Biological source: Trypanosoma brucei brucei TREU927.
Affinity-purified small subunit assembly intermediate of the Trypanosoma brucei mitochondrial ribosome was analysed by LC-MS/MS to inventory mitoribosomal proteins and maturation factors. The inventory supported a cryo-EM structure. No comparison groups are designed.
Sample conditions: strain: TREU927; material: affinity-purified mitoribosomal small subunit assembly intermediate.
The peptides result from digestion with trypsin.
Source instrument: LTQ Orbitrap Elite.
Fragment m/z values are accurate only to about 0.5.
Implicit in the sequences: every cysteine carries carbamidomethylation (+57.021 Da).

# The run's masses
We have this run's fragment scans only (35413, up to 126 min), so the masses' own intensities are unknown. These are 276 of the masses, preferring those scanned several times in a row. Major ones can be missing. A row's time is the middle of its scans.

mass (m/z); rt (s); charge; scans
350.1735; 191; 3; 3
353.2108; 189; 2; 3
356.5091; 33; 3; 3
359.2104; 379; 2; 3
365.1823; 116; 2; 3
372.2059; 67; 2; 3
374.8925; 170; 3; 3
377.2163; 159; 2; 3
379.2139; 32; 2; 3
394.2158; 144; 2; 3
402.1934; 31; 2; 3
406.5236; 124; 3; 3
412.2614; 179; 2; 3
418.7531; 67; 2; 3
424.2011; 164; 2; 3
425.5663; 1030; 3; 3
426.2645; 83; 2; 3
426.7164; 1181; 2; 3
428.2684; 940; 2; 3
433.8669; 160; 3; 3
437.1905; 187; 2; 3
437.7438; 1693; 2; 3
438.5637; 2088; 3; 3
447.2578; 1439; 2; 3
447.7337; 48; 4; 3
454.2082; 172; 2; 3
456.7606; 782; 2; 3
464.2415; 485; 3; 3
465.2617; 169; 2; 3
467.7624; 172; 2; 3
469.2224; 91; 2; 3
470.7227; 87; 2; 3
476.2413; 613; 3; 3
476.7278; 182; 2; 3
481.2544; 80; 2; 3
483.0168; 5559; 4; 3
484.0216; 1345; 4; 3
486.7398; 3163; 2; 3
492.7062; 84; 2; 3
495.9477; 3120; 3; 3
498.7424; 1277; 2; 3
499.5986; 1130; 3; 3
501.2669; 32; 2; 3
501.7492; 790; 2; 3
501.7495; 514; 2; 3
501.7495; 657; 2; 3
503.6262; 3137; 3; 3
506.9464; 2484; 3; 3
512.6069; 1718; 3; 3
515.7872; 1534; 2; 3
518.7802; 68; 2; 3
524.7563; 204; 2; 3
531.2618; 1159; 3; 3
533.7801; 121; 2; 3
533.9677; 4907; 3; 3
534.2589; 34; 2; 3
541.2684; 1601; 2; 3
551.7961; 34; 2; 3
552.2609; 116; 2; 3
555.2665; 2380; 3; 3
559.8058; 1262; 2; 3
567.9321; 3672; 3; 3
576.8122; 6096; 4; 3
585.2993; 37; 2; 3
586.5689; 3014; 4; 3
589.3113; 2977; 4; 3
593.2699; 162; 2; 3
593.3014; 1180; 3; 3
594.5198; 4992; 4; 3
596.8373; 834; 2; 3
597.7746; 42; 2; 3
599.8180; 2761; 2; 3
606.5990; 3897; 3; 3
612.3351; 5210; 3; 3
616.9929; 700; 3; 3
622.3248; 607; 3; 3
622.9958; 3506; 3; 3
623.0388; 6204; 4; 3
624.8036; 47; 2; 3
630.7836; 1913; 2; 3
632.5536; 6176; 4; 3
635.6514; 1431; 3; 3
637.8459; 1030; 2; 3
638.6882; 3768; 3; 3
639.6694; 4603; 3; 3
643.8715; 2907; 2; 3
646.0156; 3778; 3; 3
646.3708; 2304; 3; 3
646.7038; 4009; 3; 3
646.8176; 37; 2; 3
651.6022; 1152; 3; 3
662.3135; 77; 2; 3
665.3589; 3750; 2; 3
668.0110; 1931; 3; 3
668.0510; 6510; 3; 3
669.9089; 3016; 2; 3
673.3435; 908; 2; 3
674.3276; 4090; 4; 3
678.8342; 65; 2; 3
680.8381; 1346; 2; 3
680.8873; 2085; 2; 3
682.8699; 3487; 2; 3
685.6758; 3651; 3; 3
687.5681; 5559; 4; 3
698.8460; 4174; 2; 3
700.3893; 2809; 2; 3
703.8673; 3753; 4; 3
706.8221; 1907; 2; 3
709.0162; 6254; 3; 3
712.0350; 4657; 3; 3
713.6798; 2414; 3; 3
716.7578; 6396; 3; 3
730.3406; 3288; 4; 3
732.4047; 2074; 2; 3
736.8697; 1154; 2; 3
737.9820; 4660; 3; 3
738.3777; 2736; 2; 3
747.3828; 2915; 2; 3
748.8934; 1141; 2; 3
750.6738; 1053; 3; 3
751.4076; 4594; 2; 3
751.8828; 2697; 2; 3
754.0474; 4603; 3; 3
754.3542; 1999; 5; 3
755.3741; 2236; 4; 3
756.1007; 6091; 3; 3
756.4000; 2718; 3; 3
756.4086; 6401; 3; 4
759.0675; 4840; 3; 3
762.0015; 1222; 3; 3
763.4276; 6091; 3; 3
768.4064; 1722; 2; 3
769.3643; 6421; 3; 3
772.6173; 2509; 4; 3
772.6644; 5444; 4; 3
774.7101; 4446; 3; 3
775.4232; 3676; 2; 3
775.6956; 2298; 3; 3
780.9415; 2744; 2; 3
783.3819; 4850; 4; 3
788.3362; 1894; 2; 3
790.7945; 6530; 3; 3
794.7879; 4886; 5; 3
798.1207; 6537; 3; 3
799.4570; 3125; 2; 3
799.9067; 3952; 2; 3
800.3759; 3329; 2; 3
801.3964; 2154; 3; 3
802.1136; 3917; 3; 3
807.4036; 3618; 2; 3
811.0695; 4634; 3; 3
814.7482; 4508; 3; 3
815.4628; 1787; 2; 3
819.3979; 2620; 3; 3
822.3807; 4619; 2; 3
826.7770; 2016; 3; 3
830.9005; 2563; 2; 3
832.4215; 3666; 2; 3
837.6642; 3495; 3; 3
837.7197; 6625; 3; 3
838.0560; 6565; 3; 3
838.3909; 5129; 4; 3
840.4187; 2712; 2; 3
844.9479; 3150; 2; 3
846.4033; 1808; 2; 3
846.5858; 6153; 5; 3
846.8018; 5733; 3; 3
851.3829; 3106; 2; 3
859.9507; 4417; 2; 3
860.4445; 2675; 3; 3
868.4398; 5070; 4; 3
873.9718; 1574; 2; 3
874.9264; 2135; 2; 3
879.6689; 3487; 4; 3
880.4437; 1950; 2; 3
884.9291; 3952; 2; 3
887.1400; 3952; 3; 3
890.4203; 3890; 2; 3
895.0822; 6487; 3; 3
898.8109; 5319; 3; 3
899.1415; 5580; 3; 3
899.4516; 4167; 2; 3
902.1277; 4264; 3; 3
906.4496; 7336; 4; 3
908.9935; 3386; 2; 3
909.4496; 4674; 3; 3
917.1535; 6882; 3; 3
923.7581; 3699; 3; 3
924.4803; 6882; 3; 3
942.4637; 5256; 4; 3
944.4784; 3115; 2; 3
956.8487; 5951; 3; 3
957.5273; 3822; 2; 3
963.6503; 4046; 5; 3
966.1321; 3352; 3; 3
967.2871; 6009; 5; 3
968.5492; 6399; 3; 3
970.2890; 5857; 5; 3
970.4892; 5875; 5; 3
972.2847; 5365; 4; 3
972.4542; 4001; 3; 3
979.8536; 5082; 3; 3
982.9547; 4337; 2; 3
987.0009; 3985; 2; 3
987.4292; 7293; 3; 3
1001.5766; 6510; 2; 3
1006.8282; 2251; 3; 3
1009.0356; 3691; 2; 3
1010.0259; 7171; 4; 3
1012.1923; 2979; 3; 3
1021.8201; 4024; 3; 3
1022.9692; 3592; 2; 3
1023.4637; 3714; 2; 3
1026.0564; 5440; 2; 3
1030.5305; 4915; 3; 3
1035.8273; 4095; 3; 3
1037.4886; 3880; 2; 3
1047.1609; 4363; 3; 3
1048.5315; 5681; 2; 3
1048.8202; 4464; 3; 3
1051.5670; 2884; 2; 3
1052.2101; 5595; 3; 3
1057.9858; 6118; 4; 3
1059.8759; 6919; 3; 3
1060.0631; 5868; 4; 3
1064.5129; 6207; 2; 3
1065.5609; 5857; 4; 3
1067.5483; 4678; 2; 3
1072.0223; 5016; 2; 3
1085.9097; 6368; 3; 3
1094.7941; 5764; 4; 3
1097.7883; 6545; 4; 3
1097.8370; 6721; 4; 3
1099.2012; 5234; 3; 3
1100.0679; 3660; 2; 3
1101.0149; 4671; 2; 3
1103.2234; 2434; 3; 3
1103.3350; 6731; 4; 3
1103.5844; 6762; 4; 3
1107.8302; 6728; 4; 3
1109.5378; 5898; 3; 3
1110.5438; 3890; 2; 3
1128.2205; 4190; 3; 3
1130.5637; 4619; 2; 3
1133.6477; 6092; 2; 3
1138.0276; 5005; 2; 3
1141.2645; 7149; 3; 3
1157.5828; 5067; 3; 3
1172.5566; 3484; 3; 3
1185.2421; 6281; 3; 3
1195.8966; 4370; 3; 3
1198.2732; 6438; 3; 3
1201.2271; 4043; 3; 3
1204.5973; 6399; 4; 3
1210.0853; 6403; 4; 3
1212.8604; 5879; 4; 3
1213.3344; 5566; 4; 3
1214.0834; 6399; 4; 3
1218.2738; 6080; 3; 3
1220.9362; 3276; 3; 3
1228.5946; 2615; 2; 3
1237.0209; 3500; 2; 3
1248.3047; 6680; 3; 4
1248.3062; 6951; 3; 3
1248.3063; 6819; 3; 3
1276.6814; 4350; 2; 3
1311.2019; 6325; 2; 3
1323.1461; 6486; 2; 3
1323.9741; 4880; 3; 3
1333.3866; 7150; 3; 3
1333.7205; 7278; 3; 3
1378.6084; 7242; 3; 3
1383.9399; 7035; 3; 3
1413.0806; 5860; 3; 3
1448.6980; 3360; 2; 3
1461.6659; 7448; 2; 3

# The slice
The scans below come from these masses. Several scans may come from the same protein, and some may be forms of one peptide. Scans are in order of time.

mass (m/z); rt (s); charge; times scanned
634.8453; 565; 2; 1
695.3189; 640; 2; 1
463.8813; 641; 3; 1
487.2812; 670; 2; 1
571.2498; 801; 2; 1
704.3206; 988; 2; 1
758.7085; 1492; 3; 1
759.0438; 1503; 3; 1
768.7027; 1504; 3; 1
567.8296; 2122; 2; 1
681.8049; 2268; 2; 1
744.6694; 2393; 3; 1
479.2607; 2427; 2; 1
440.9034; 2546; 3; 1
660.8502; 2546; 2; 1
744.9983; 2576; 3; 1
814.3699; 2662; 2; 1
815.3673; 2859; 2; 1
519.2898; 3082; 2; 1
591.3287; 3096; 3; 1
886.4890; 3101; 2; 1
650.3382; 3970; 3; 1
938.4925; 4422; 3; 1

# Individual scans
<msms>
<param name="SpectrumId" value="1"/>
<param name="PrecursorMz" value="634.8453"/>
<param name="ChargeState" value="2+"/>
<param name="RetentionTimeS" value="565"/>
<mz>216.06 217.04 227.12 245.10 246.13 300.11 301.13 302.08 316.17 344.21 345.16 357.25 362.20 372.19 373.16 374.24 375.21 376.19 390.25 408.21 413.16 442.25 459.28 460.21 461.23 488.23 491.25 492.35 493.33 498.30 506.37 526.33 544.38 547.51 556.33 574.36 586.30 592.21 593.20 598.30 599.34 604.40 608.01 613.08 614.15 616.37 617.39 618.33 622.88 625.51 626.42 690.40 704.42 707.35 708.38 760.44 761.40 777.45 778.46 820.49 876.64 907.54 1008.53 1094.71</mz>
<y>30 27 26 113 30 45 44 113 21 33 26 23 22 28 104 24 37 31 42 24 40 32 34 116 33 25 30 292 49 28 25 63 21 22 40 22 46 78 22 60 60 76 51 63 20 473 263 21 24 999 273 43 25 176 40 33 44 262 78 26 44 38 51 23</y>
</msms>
Peak annotations: 625.51 = prec-H2O(2+); 492.35 = y4; 777.45 = b7; 778.46 = b7 M+1; 493.33 = y4 M+1; 760.44 = b7-NH3; 704.42 = y6
Proposed sequence: RVHATPDVFAR [0.95]
Source protein: oxoglutarate dehydrogenase (succinyl-transferring) (Tb11.01.1740, Q383T1)

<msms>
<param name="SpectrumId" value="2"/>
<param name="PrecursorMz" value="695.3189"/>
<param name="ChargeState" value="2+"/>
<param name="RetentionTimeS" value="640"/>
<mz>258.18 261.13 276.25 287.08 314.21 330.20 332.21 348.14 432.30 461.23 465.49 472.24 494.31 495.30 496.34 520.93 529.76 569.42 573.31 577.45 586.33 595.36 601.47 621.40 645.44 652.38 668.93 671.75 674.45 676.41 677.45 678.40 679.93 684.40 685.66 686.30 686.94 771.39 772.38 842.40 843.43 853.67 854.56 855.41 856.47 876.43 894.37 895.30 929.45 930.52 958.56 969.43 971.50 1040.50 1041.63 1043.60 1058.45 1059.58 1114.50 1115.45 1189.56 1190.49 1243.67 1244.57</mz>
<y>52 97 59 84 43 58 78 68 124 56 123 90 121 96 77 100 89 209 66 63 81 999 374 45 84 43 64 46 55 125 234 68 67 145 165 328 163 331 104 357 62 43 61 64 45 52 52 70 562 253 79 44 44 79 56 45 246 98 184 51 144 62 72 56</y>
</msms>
Peak annotations: 595.36 = y11(2+); 929.45 = y9; 842.40 = y8; 771.39 = y7; 686.30 = prec-H2O(2+); 930.52 = y9 M+1; 1058.45 = y10; 569.42 = y5; 1114.50 = b11; 684.40 = y6; 1189.56 = y11; 432.30 = y4; 465.49 = y9(2+); 772.38 = y7 M+1; 520.93 = y10-H2O(2+); 1059.58 = y10 M+1; 529.76 = y10(2+); 586.33 = y11-H2O(2+); 958.56 = b9; 1040.50 = y10-H2O; 332.21 = b3; 1243.67 = b12; 1190.49 = y11 M+1; 843.43 = y8 M+1; 276.25 = y2; 461.23 = b4; 1041.63 = y10-H2O M+1; 1244.57 = b12 M+1; 258.18 = y2-H2O; 1115.45 = b11 M+1; 314.21 = b3-H2O
Proposed sequence: SLMESASDHGVEK [0.99]
Source protein: oxoglutarate dehydrogenase (succinyl-transferring) (Tb11.01.1740, Q383T1)

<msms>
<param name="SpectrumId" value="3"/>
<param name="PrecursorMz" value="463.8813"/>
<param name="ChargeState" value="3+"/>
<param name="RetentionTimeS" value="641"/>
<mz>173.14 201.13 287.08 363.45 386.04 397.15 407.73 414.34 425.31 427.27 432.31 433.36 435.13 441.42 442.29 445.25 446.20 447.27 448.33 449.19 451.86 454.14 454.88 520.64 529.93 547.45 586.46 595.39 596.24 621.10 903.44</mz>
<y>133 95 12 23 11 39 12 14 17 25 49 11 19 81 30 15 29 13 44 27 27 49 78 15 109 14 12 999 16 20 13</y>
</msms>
The same neutral mass as scan 2, at another charge and at about the same time. Shared peaks include scan 2's y4, y10(2+) and y11(2+).
Peak annotations: 595.39 = y11(2+); 173.14 = a2; 529.93 = y10(2+); 201.13 = b2; 432.31 = y4; 433.36 = y4 M+1
Proposed sequence: SLMESASDHGVEK [0.90]
Source protein: oxoglutarate dehydrogenase (succinyl-transferring) (Tb11.01.1740, Q383T1)

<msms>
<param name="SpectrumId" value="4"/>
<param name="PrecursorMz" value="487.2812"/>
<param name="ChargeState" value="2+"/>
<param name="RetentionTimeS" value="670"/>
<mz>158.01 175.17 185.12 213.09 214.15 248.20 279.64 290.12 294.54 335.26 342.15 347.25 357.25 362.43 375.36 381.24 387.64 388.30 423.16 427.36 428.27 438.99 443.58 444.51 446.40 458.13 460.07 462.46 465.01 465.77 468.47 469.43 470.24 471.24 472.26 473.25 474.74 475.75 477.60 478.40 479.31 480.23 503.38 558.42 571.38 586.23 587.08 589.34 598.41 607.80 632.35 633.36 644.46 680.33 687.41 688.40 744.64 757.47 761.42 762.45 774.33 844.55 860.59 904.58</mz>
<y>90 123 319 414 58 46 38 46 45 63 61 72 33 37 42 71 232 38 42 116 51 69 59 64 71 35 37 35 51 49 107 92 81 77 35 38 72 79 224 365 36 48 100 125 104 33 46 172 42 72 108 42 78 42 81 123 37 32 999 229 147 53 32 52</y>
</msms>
Peak annotations: 761.42 = y7; 213.09 = b2; 478.40 = prec-H2O(2+); 185.12 = a2; 762.45 = y7 M+1; 632.35 = y6; 503.38 = y5; 347.25 = y3; 381.24 = y7(2+); 342.15 = b3; 248.20 = y2; 633.36 = y6 M+1
Proposed sequence: LVEEGVVTK [0.99]
Source protein: oxoglutarate dehydrogenase (succinyl-transferring) (Tb11.01.1740, Q383T1)

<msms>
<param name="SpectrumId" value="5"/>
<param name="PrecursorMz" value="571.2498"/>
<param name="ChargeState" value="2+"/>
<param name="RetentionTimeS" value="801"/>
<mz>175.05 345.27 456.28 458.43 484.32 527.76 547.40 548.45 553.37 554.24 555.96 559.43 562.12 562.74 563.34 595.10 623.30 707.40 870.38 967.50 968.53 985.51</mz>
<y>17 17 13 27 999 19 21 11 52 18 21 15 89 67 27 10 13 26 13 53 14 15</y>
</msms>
Peak annotations: 484.32 = y8(2+); 562.12 = prec-H2O(2+); 707.40 = y6; 547.40 = y5; 345.27 = y3
Proposed sequence: SSPYCSDLGR [0.99]
Source protein: oxoglutarate dehydrogenase (succinyl-transferring) (Tb11.01.1740, Q383T1)

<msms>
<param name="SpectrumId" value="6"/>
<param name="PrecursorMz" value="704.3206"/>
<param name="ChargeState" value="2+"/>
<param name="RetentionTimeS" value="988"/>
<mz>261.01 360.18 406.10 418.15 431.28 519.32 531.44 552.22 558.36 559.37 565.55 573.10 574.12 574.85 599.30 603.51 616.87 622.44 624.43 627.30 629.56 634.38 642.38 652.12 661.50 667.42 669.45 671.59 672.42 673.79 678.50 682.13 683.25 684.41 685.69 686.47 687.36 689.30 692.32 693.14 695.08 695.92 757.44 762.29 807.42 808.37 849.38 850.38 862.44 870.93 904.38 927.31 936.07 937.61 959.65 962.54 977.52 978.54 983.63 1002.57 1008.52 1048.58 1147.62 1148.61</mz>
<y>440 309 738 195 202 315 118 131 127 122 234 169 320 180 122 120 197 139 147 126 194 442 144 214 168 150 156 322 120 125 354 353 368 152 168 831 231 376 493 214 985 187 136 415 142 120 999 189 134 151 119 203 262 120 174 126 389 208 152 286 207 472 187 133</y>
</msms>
Peak annotations: 849.38 = y7; 695.08 = prec-H2O(2+); 406.10 = y3; 1048.58 = y9; 634.38 = y5; 261.01 = b2; 762.29 = y6; 977.52 = y8; 519.32 = y4; 360.18 = b3; 1002.57 = b9; 978.54 = y8 M+1; 431.28 = b4; 850.38 = y7 M+1; 1147.62 = y10; 757.44 = b7-NH3; 1148.61 = y10 M+1; 531.44 = a5
Proposed sequence: MEVAQSQDICAR [0.99]
Source protein: oxoglutarate dehydrogenase (succinyl-transferring) (Tb11.01.1740, Q383T1)

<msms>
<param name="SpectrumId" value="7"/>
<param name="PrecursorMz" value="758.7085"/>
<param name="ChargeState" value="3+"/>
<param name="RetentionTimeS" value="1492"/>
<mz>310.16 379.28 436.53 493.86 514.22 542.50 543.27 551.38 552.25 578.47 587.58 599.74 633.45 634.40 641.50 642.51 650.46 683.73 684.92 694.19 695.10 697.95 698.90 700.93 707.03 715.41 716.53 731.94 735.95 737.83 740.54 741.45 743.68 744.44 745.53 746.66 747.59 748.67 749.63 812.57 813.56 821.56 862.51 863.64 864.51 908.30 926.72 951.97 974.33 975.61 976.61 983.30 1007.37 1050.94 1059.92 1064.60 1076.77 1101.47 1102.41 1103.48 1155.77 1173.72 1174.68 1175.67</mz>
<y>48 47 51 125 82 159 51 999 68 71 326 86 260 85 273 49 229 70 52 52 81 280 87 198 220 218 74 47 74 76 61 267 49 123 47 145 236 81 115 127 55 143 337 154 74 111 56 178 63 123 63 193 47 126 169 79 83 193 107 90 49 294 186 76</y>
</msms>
Peak annotations: 551.38 = b9(2+); 862.51 = y7; 587.58 = y10(2+); 1173.72 = y10; 697.95 = b12-H2O(2+); 641.50 = b11-H2O(2+); 633.45 = y5; 650.46 = b11(2+); 707.03 = b12(2+) or y18(3+); 1101.47 = b9; 983.30 = b17(2+); 1174.68 = y10 M+1; 1059.92 = y18(2+); 863.64 = y7 M+1; 821.56 = b14(2+); 812.57 = b14-H2O(2+); 493.86 = b8(2+); 744.44 = y6-NH3; 975.61 = y8; 1102.41 = b9 M+1; 599.74 = b10(2+); 634.40 = y5 M+1; 1076.77 = y9; 514.22 = b4; 1064.60 = b18(2+); 578.47 = y10-H2O(2+); 976.61 = y8 M+1; 926.72 = b16(2+); 1155.77 = y10-H2O; 310.16 = y2; 379.28 = b6(2+); 745.53 = y6-NH3 M+1
Proposed sequence: RYGHNENDDPTITQPLLYK [0.99]
Source protein: oxoglutarate dehydrogenase (succinyl-transferring) (Tb11.01.1740, Q383T1)

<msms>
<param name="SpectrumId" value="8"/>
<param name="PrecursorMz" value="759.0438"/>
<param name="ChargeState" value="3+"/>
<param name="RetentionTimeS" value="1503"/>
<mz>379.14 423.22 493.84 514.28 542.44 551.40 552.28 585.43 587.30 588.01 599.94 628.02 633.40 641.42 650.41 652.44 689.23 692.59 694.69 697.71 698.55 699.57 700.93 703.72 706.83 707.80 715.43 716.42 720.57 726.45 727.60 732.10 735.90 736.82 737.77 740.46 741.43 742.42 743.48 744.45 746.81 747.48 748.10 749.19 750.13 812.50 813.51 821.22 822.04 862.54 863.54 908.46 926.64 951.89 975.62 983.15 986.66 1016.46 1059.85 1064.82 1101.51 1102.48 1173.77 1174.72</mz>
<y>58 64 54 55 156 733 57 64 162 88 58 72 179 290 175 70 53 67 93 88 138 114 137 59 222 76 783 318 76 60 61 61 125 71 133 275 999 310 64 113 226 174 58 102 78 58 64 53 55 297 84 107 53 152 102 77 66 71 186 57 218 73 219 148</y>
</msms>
Peak annotations: 551.40 = b9(2+); 862.54 = y7; 641.42 = b11-H2O(2+); 740.46 = b6-NH3; 706.83 = b12(2+) or y18(3+); 1173.77 = y10; 1101.51 = b9; 1059.85 = y18(2+); 633.40 = y5; 650.41 = b11(2+); 587.30 = y10(2+); 1174.72 = y10 M+1; 744.45 = y6-NH3; 975.62 = y8; 863.54 = y7 M+1; 983.15 = b17(2+); 1102.48 = b9 M+1; 423.22 = y3; 599.94 = b10(2+); 1064.82 = b18(2+); 514.28 = b4; 493.84 = b8(2+); 926.64 = b16(2+)
Proposed sequence: RYGHNENDDPTITQPLLYK at M+1 [0.99]
Source protein: oxoglutarate dehydrogenase (succinyl-transferring) (Tb11.01.1740, Q383T1)

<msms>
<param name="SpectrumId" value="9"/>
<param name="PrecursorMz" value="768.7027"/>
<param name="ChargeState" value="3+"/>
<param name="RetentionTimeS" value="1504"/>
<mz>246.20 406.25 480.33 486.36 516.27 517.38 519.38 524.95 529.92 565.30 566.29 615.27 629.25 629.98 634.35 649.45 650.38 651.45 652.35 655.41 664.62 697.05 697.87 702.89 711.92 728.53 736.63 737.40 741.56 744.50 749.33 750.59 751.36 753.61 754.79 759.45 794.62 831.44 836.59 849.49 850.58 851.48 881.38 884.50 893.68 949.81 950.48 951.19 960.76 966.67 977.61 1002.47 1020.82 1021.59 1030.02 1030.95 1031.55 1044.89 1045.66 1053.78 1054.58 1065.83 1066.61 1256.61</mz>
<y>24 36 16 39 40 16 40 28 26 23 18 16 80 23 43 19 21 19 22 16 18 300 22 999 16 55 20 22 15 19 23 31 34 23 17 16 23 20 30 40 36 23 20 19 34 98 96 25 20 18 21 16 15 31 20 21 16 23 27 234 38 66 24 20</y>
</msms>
Against scan 6, the neutral mass is about 896.46 Da heavier. Recurring here: scan 6's y3, y4, y5, y7 and y8. Shifted by that mass: scan 6's b3 to 1256.61 (b12 here).
Peak annotations: 702.89 = y19(3+); 697.05 = y19-H2O(3+) or y19-NH3(3+); 1053.78 = y19(2+); 949.81 = b18(2+); 629.25 = b12(2+); 728.53 = b14(2+); 634.35 = y5; 519.38 = y4; 849.49 = y7; 406.25 = y3; 893.68 = b17(2+); 751.36 = b8-H2O; 524.95 = y9(2+); 246.20 = y2; 565.30 = y10-H2O(2+); 977.61 = y8; 1256.61 = b12
Proposed sequence: VVPASAEDKMEVAQSQDICAR [0.99]
Source protein: oxoglutarate dehydrogenase (succinyl-transferring) (Tb11.01.1740, Q383T1)

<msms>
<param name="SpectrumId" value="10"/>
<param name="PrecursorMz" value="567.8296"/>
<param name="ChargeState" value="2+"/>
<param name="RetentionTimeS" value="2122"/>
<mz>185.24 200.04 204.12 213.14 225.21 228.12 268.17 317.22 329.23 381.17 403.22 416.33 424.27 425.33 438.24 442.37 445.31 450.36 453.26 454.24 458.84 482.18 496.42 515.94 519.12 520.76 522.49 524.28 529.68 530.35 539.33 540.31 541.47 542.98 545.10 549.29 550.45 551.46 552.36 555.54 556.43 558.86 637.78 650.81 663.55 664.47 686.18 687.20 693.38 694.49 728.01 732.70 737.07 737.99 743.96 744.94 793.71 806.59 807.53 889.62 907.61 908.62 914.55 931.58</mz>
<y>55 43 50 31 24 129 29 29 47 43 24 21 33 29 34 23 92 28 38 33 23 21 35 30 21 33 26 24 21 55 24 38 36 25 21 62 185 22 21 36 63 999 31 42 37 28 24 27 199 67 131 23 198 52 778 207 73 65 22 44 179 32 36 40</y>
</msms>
Peak annotations: 558.86 = prec-H2O(2+); 693.38 = y6; 907.61 = y8; 228.12 = b2; 445.31 = y8-H2O(2+); 694.49 = y6 M+1; 806.59 = y7; 530.35 = y5; 204.12 = y2; 329.23 = b3; 889.62 = y8-H2O; 931.58 = b8; 914.55 = b8-NH3; 424.27 = b4-H2O; 908.62 = y8 M+1; 317.22 = y3; 442.37 = b4; 807.53 = y7 M+1; 416.33 = y4
Proposed sequence: LNTLYNVIGK [0.99]
Source protein: oxoglutarate dehydrogenase (succinyl-transferring) (Tb11.01.1740, Q383T1)

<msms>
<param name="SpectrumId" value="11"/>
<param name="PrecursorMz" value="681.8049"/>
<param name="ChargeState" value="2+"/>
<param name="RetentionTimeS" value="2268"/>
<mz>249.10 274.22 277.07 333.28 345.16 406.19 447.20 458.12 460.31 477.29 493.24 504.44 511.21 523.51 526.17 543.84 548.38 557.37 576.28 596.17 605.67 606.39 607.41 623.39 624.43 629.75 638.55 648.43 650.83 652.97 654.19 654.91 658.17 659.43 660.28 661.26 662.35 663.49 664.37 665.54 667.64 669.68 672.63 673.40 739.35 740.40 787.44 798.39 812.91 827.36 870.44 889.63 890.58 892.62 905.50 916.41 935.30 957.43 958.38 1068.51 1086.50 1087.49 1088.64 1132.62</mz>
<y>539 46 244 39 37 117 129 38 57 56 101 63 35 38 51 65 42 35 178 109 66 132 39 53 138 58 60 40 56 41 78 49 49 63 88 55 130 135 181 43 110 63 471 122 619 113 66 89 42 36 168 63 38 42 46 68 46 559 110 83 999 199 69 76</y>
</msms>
Peak annotations: 1086.50 = y8; 739.35 = y5; 957.43 = y7; 249.10 = a2; 672.63 = prec-H2O(2+); 277.07 = b2; 1087.49 = y8 M+1; 576.28 = y4; 870.44 = y6; 624.43 = b5; 606.39 = b5-H2O; 447.20 = y3; 406.19 = b3; 740.40 = y5 M+1; 958.38 = y7 M+1; 493.24 = b4; 1068.51 = y8-H2O; 916.41 = b7; 787.44 = b6; 543.84 = y8(2+); 333.28 = y2; 607.41 = b5-H2O M+1
Proposed sequence: YIESMYENWK [0.99]
Source protein: oxoglutarate dehydrogenase (succinyl-transferring) (Tb11.01.1740, Q383T1)

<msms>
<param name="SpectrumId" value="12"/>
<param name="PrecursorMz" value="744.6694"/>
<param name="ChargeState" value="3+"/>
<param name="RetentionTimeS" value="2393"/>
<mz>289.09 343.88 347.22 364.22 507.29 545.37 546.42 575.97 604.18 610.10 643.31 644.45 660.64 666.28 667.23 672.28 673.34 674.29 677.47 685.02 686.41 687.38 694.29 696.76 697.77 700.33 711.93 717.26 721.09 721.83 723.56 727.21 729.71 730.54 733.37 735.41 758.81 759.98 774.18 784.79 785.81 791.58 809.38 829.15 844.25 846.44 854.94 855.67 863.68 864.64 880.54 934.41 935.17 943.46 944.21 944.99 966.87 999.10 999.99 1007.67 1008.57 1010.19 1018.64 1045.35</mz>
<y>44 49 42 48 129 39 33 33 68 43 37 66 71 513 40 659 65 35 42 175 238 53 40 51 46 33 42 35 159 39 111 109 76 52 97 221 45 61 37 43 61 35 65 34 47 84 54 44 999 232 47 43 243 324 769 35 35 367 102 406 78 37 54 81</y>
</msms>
Peak annotations: 863.68 = y15(2+); 672.28 = y17(3+); 1007.67 = y17(2+); 943.46 = y16(2+); 686.41 = y6; 685.02 = y12(2+) or b12-H2O(2+); 721.09 = y18(3+); 507.29 = b4; 846.44 = y7; 687.38 = y6 M+1; 347.22 = b3; 700.33 = b6-NH3
Proposed sequence: AFQCPIFHVNGDCPEDVAR [0.99]
Source protein: oxoglutarate dehydrogenase (succinyl-transferring) (Tb11.01.1740, Q383T1)

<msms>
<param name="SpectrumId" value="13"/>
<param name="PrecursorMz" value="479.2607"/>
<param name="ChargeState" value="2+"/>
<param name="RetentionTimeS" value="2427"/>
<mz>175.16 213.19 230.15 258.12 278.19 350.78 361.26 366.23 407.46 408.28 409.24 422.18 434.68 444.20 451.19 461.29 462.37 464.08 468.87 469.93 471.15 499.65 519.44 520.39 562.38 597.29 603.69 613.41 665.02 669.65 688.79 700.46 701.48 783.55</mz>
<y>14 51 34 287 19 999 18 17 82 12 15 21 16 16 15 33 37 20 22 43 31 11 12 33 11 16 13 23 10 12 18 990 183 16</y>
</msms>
Peak annotations: 350.78 = y5(2+); 700.46 = y5; 258.12 = b3; 701.48 = y5 M+1; 407.46 = y6(2+); 230.15 = a3
Proposed sequence: SGIPELWR [0.99]
Source protein: oxoglutarate dehydrogenase (succinyl-transferring) (Tb11.01.1740, Q383T1)

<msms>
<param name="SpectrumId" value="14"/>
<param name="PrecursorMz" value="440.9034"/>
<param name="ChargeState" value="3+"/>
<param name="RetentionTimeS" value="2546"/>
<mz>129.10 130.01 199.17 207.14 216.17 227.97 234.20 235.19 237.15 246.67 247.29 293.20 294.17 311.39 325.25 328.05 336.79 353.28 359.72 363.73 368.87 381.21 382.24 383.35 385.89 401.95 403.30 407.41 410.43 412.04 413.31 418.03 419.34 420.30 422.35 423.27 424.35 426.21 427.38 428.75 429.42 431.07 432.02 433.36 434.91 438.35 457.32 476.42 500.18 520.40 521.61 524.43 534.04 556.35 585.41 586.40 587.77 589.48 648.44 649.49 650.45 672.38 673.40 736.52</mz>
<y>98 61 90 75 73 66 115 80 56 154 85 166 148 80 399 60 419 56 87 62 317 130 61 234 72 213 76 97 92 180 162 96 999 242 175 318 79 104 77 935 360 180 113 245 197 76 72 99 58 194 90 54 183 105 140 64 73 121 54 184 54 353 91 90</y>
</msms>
Peak annotations: 336.79 = y6(2+); 325.25 = b6(2+); 672.38 = y6; 368.87 = b7(2+); 433.36 = b8-H2O(2+); 520.40 = b5; 649.49 = b6; 293.20 = y5(2+); 585.41 = y5; 381.21 = y3; 234.20 = y2; 407.41 = b4; 673.40 = y6 M+1; 736.52 = b7; 359.72 = b7-H2O(2+); 438.35 = y4; 216.17 = y2-H2O; 587.77 = b11(2+); 586.40 = y5 M+1; 237.15 = b2; 650.45 = b6 M+1
Proposed sequence: VHLGLESFGFSK [0.99]
Source protein: oxoglutarate dehydrogenase (succinyl-transferring) (Tb11.01.1740, Q383T1)

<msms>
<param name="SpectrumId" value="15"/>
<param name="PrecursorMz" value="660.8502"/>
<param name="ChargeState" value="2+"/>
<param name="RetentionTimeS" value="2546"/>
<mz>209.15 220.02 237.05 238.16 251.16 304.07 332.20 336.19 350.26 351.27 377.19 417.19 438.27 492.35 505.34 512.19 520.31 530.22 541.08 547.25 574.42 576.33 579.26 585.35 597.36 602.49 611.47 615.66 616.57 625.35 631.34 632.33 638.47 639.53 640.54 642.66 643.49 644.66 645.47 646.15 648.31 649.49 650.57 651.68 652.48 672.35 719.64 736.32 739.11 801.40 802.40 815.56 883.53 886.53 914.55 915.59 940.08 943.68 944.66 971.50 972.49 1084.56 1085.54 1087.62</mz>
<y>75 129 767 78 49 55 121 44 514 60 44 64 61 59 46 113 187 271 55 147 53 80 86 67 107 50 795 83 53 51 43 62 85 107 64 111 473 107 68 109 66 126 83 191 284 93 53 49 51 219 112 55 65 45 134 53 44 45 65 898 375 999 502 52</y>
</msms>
The same neutral mass as scan 14, at another charge and at about the same time. The peaks in common include scan 14's b2, b5, b6, b7, y4, y5 and y6.
Peak annotations: 1084.56 = y10; 971.50 = y9; 611.47 = y11(2+); 237.05 = b2; 350.26 = b3; 1085.54 = y10 M+1; 972.49 = y9 M+1; 801.40 = y7; 651.68 = prec-H2O(2+); 520.31 = b5; 914.55 = y8; 649.49 = b6; 332.20 = b3-H2O; 802.40 = y7 M+1; 672.35 = y6; 209.15 = a2; 585.35 = y5; 883.53 = b8; 438.27 = y4; 351.27 = b3 M+1; 492.35 = a5; 915.59 = y8 M+1; 1087.62 = b10; 736.32 = b7; 631.34 = b6-H2O
Proposed sequence: VHLGLESFGFSK [0.99]
Source protein: oxoglutarate dehydrogenase (succinyl-transferring) (Tb11.01.1740, Q383T1)

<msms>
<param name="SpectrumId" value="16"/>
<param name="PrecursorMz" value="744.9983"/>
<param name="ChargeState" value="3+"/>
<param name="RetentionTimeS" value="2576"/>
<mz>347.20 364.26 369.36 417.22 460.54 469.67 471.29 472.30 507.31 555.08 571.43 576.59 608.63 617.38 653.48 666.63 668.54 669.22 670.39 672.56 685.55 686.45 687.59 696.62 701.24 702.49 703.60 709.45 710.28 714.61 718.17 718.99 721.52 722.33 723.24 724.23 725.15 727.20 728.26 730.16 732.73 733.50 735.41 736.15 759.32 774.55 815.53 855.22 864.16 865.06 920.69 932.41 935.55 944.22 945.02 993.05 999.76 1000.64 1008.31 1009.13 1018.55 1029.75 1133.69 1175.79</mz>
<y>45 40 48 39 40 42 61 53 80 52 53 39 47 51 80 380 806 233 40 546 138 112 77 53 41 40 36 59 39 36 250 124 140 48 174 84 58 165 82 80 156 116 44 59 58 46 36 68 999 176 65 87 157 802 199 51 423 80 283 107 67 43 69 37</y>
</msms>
Against scan 12, this peptide measures about 0.99 Da heavier. The peaks in common include scan 12's b3, b4, y15(2+), y17(3+) and y18(3+).
Peak annotations: 864.16 = y15(2+); 944.22 = y16(2+); 672.56 = y17(3+); 1008.31 = y17(2+); 669.22 = y6-NH3; 721.52 = y18(3+); 685.55 = y12(2+) or b12-H2O(2+); 507.31 = b4; 1018.55 = y9; 774.55 = b13(2+); 347.20 = b3; 670.39 = y6-NH3 M+1; 815.53 = y14(2+)
Proposed sequence: AFQCPIFHVN(+0.98)GDCPEDVAR [0.90]
Source protein: oxoglutarate dehydrogenase (succinyl-transferring) (Tb11.01.1740, Q383T1)

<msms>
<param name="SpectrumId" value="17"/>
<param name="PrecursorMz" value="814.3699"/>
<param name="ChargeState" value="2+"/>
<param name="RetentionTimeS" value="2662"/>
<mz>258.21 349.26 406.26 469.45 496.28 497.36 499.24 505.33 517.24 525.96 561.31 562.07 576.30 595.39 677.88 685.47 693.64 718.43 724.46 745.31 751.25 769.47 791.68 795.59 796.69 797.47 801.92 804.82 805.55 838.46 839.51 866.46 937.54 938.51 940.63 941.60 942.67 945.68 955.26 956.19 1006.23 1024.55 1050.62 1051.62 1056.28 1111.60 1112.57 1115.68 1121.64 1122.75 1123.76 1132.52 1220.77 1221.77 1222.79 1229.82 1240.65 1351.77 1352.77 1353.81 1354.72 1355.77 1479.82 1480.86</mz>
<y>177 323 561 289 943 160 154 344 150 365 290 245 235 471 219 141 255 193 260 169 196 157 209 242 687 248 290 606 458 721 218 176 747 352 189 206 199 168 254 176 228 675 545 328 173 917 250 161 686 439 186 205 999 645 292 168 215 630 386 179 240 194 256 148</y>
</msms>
Peak annotations: 496.28 = y4; 1111.60 = y9; 838.46 = y7; 1024.55 = y8; 595.39 = y5; 805.55 = prec-H2O(2+); 349.26 = y3; 724.46 = y6; 1112.57 = y9 M+1; 1354.72 = y11; 576.30 = a6; 677.88 = y11(2+); 839.51 = y7 M+1; 1240.65 = y10; 1132.52 = b10; 1355.77 = y11 M+1; 497.36 = y4 M+1; 499.24 = b5-H2O; 517.24 = b5
Proposed sequence: SSVNESWNEVFSSR [0.99]
Source protein: oxoglutarate dehydrogenase (succinyl-transferring) (Tb11.01.1740, Q383T1)

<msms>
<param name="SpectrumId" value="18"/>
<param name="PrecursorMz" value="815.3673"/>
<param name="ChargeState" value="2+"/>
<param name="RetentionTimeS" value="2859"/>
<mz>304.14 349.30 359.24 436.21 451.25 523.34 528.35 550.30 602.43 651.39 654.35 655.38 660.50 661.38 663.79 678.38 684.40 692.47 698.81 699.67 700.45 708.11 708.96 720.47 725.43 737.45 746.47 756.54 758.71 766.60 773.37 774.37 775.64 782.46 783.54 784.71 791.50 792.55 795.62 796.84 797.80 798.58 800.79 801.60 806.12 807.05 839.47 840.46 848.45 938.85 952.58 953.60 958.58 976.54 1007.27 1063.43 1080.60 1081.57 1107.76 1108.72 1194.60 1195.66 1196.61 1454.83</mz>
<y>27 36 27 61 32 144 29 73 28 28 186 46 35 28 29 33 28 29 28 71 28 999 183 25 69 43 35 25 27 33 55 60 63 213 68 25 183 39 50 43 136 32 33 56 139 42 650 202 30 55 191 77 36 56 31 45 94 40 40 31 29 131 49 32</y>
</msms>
Peak annotations: 839.47 = y9; 782.46 = y8; 840.46 = y9 M+1; 952.58 = y10; 654.35 = y6; 791.50 = b7; 523.34 = y5; 806.12 = prec-H2O(2+); 1195.66 = y12; 1080.60 = y11; 953.60 = y10 M+1; 550.30 = b5; 725.43 = y7; 783.54 = y8 M+1; 436.21 = y4; 774.37 = b7-NH3; 976.54 = b10; 773.37 = b7-H2O; 1196.61 = y12 M+1; 655.38 = y6 M+1; 737.45 = y14(2+); 1081.57 = y11 M+1; 792.55 = b7 M+1; 958.58 = b10-H2O; 349.30 = y3; 660.50 = b6-H2O; 678.38 = b6; 848.45 = b8; 1194.60 = b12; 304.14 = b3
Proposed sequence: VGFMDQLGGAMSSSSR [0.99]
Source protein: oxoglutarate dehydrogenase (succinyl-transferring) (Tb11.01.1740, Q383T1)

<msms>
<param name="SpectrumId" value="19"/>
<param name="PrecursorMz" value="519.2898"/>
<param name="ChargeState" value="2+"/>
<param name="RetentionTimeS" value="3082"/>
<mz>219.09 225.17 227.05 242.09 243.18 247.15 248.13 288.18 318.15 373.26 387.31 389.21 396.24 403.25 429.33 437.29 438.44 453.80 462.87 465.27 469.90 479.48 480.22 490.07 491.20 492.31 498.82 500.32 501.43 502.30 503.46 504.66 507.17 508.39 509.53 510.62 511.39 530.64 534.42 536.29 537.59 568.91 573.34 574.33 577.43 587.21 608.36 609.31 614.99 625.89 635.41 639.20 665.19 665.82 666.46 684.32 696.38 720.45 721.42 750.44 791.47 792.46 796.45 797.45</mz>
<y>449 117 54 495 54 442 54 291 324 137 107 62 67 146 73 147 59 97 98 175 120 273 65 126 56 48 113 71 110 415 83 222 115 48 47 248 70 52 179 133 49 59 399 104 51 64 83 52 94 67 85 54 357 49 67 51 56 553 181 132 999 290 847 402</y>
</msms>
Peak annotations: 791.47 = y7; 720.45 = y6; 219.09 = a2; 247.15 = b2; 502.30 = y4; 573.34 = y5; 318.15 = b3; 288.18 = y2; 792.46 = y7 M+1; 721.42 = y6 M+1; 465.27 = b4; 437.29 = a4; 403.25 = y3; 536.29 = b5; 750.44 = b7; 469.90 = y8(2+); 574.33 = y5 M+1; 635.41 = b6; 503.46 = y4 M+1; 396.24 = y7(2+)
Proposed sequence: VFAFAVDLR [0.99]
Source protein: oxoglutarate dehydrogenase (succinyl-transferring) (Tb11.01.1740, Q383T1)

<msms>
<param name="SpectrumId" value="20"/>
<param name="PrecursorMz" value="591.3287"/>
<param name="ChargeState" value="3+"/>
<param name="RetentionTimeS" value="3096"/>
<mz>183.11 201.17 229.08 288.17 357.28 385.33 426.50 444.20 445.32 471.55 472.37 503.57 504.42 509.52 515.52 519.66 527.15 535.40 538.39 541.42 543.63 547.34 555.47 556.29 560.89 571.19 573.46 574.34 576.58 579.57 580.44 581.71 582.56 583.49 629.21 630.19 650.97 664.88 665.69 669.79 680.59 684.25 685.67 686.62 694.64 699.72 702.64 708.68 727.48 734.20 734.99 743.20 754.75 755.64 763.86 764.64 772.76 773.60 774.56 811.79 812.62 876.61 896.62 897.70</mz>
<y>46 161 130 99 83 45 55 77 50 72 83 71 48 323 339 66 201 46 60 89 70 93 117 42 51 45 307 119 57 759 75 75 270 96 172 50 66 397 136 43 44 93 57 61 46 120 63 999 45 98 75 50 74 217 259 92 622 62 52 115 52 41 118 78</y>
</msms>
Peak annotations: 708.68 = y12(2+); 772.76 = y13(2+); 664.88 = y11(2+); 515.52 = y13(3+); 573.46 = y5; 582.56 = y10-H2O(2+); 527.15 = y9(2+); 201.17 = a2; 229.08 = b2; 574.34 = y5 M+1; 896.62 = y8; 555.47 = y5-H2O; 288.17 = y2; 472.37 = y4; 357.28 = b3; 897.70 = y8 M+1; 444.20 = b4; 650.97 = b11(2+); 385.33 = y3; 876.61 = b7
Proposed sequence: DLQSFERPLLTSPIR [0.99]
Source protein: oxoglutarate dehydrogenase (succinyl-transferring) (Tb11.01.1740, Q383T1)

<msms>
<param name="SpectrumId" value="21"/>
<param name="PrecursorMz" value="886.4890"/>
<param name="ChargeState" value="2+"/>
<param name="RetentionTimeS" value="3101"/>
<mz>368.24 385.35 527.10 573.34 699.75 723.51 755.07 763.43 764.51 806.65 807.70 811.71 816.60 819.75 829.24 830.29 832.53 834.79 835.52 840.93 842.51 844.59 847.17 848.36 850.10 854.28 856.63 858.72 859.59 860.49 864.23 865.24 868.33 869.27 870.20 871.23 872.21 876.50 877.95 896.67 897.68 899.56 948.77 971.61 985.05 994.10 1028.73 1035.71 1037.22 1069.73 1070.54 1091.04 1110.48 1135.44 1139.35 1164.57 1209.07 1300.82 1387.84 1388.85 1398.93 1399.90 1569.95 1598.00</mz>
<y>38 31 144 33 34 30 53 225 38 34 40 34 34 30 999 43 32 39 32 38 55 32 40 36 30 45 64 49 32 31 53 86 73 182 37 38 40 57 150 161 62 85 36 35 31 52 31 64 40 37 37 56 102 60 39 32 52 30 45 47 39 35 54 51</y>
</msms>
Same neutral mass as scan 20, in a different charge state and at about the same time. The peaks in common include that scan's b7, y3, y8 and y9(2+).
Peak annotations: 829.24 = y14(2+); 763.43 = y13-H2O(2+); 896.67 = y8; 527.10 = y9(2+); 1035.71 = y9-NH3; 897.68 = y8 M+1; 876.50 = b7; 1569.95 = a14; 1598.00 = b14; 1388.85 = b12 M+1; 1387.84 = b12; 1398.93 = y12-NH3; 368.24 = y3-NH3; 1069.73 = b9-NH3; 1399.90 = y12-NH3 M+1; 385.35 = y3; 1300.82 = b11
Proposed sequence: DLQSFERPLLTSPIR [0.99]
Source protein: oxoglutarate dehydrogenase (succinyl-transferring) (Tb11.01.1740, Q383T1)

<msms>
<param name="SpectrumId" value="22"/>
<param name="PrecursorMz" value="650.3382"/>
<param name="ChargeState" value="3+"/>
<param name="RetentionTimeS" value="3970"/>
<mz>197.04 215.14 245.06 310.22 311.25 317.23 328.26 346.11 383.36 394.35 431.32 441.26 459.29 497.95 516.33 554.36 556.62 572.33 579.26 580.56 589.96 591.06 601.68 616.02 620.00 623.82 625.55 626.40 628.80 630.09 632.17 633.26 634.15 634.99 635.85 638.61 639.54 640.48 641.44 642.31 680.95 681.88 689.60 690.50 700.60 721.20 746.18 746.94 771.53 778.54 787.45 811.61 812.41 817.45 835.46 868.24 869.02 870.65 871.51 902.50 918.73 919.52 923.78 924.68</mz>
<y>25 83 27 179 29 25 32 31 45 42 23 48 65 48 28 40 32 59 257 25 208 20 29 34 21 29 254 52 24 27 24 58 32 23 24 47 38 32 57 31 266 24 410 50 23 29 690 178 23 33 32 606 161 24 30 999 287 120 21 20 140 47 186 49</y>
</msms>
Peak annotations: 868.24 = y15(2+); 746.18 = y13(2+); 811.61 = y14(2+); 689.60 = y12(2+); 579.26 = y15(3+); 625.55 = y11(2+); 589.96 = y10(2+); 310.22 = b3-H2O; 918.73 = y16(2+); 215.14 = b2; 459.29 = b4; 572.33 = b5; 441.26 = b4-H2O; 554.36 = b5-H2O; 787.45 = y7; 328.26 = b3; 317.23 = y3; 771.53 = b7; 902.50 = y8
Proposed sequence: LTLMIQAFEDYGHLAAR [0.99]
Source protein: oxoglutarate dehydrogenase (succinyl-transferring) (Tb11.01.1740, Q383T1)

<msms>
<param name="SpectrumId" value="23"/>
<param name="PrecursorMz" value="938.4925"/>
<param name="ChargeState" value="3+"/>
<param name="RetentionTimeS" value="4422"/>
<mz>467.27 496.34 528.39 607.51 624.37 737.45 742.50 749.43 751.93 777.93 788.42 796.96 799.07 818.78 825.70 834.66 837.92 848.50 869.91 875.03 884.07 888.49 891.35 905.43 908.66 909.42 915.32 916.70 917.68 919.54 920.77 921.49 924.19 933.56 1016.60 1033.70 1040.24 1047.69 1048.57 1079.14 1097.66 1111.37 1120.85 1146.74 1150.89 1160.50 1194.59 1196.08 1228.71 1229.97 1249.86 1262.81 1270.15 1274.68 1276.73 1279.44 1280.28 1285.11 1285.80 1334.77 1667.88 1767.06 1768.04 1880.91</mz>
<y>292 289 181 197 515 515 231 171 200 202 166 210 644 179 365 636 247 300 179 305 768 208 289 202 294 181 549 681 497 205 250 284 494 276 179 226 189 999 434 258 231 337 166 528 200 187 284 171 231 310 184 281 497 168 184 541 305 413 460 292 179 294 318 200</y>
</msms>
Peak annotations: 1047.69 = y9; 884.07 = b16(2+); 799.07 = y14(2+) or b14(2+); 834.66 = b15(2+); 1146.74 = y10; 624.37 = y5; 737.45 = y6; 1270.15 = b23(2+); 1048.57 = y9 M+1; 1285.11 = y23(2+); 825.70 = b15-H2O(2+); 1768.04 = b16 M+1; 875.03 = b16-H2O(2+); 848.50 = b7; 1767.06 = b16; 467.27 = y8(2+); 496.34 = y4; 891.35 = y16(2+); 933.56 = y8; 1033.70 = b9; 919.54 = b8; 1150.89 = b21-H2O(2+); 1880.91 = b17; 1040.24 = y19(2+); 1016.60 = b9-NH3; 1667.88 = b15
Proposed sequence: LMFTELLANPSHLEAVNPVLQGYTR [0.99]
Source protein: oxoglutarate dehydrogenase (succinyl-transferring) (Tb11.01.1740, Q383T1)

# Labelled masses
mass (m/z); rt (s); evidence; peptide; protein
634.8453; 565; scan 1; RVHATPDVFAR; oxoglutarate dehydrogenase (succinyl-transferring) (Q383T1)
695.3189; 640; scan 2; SLMESASDHGVEK; oxoglutarate dehydrogenase (succinyl-transferring) (Q383T1)
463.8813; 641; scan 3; SLMESASDHGVEK; oxoglutarate dehydrogenase (succinyl-transferring) (Q383T1)
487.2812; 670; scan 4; LVEEGVVTK; oxoglutarate dehydrogenase (succinyl-transferring) (Q383T1)
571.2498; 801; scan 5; SSPYCSDLGR; oxoglutarate dehydrogenase (succinyl-transferring) (Q383T1)
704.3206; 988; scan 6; MEVAQSQDICAR; oxoglutarate dehydrogenase (succinyl-transferring) (Q383T1)
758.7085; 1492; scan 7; RYGHNENDDPTITQPLLYK; oxoglutarate dehydrogenase (succinyl-transferring) (Q383T1)
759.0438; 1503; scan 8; RYGHNENDDPTITQPLLYK at M+1; oxoglutarate dehydrogenase (succinyl-transferring) (Q383T1)
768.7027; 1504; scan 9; VVPASAEDKMEVAQSQDICAR; oxoglutarate dehydrogenase (succinyl-transferring) (Q383T1)
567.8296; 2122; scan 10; LNTLYNVIGK; oxoglutarate dehydrogenase (succinyl-transferring) (Q383T1)
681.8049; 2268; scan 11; YIESMYENWK; oxoglutarate dehydrogenase (succinyl-transferring) (Q383T1)
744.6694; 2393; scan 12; AFQCPIFHVNGDCPEDVAR; oxoglutarate dehydrogenase (succinyl-transferring) (Q383T1)
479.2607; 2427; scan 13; SGIPELWR; oxoglutarate dehydrogenase (succinyl-transferring) (Q383T1)
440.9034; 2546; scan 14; VHLGLESFGFSK; oxoglutarate dehydrogenase (succinyl-transferring) (Q383T1)
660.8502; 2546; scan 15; VHLGLESFGFSK; oxoglutarate dehydrogenase (succinyl-transferring) (Q383T1)
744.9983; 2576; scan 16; AFQCPIFHVN(+0.98)GDCPEDVAR; oxoglutarate dehydrogenase (succinyl-transferring) (Q383T1)
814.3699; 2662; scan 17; SSVNESWNEVFSSR; oxoglutarate dehydrogenase (succinyl-transferring) (Q383T1)
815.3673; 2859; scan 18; VGFMDQLGGAMSSSSR; oxoglutarate dehydrogenase (succinyl-transferring) (Q383T1)
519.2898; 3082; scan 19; VFAFAVDLR; oxoglutarate dehydrogenase (succinyl-transferring) (Q383T1)
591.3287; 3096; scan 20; DLQSFERPLLTSPIR; oxoglutarate dehydrogenase (succinyl-transferring) (Q383T1)
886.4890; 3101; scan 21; DLQSFERPLLTSPIR; oxoglutarate dehydrogenase (succinyl-transferring) (Q383T1)
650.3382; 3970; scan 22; LTLMIQAFEDYGHLAAR; oxoglutarate dehydrogenase (succinyl-transferring) (Q383T1)
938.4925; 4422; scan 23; LMFTELLANPSHLEAVNPVLQGYTR; oxoglutarate dehydrogenase (succinyl-transferring) (Q383T1)

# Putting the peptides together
- Scans 1, 2, 3, 4, 5, 6, 7, 8, 9, 10, 11, 12, 13, 14, 15, 16, 17, 18, 19, 20, 21, 22 and 23: 18 peptides of oxoglutarate dehydrogenase (succinyl-transferring) (Tb11.01.1740, Q383T1). These scans cover residues 55-64, 68-134, 157-168, 177-192, 291-303, 314-323, 366-390, 458-495, 511-540, 545-553 and 585-592 of its 1005 residues.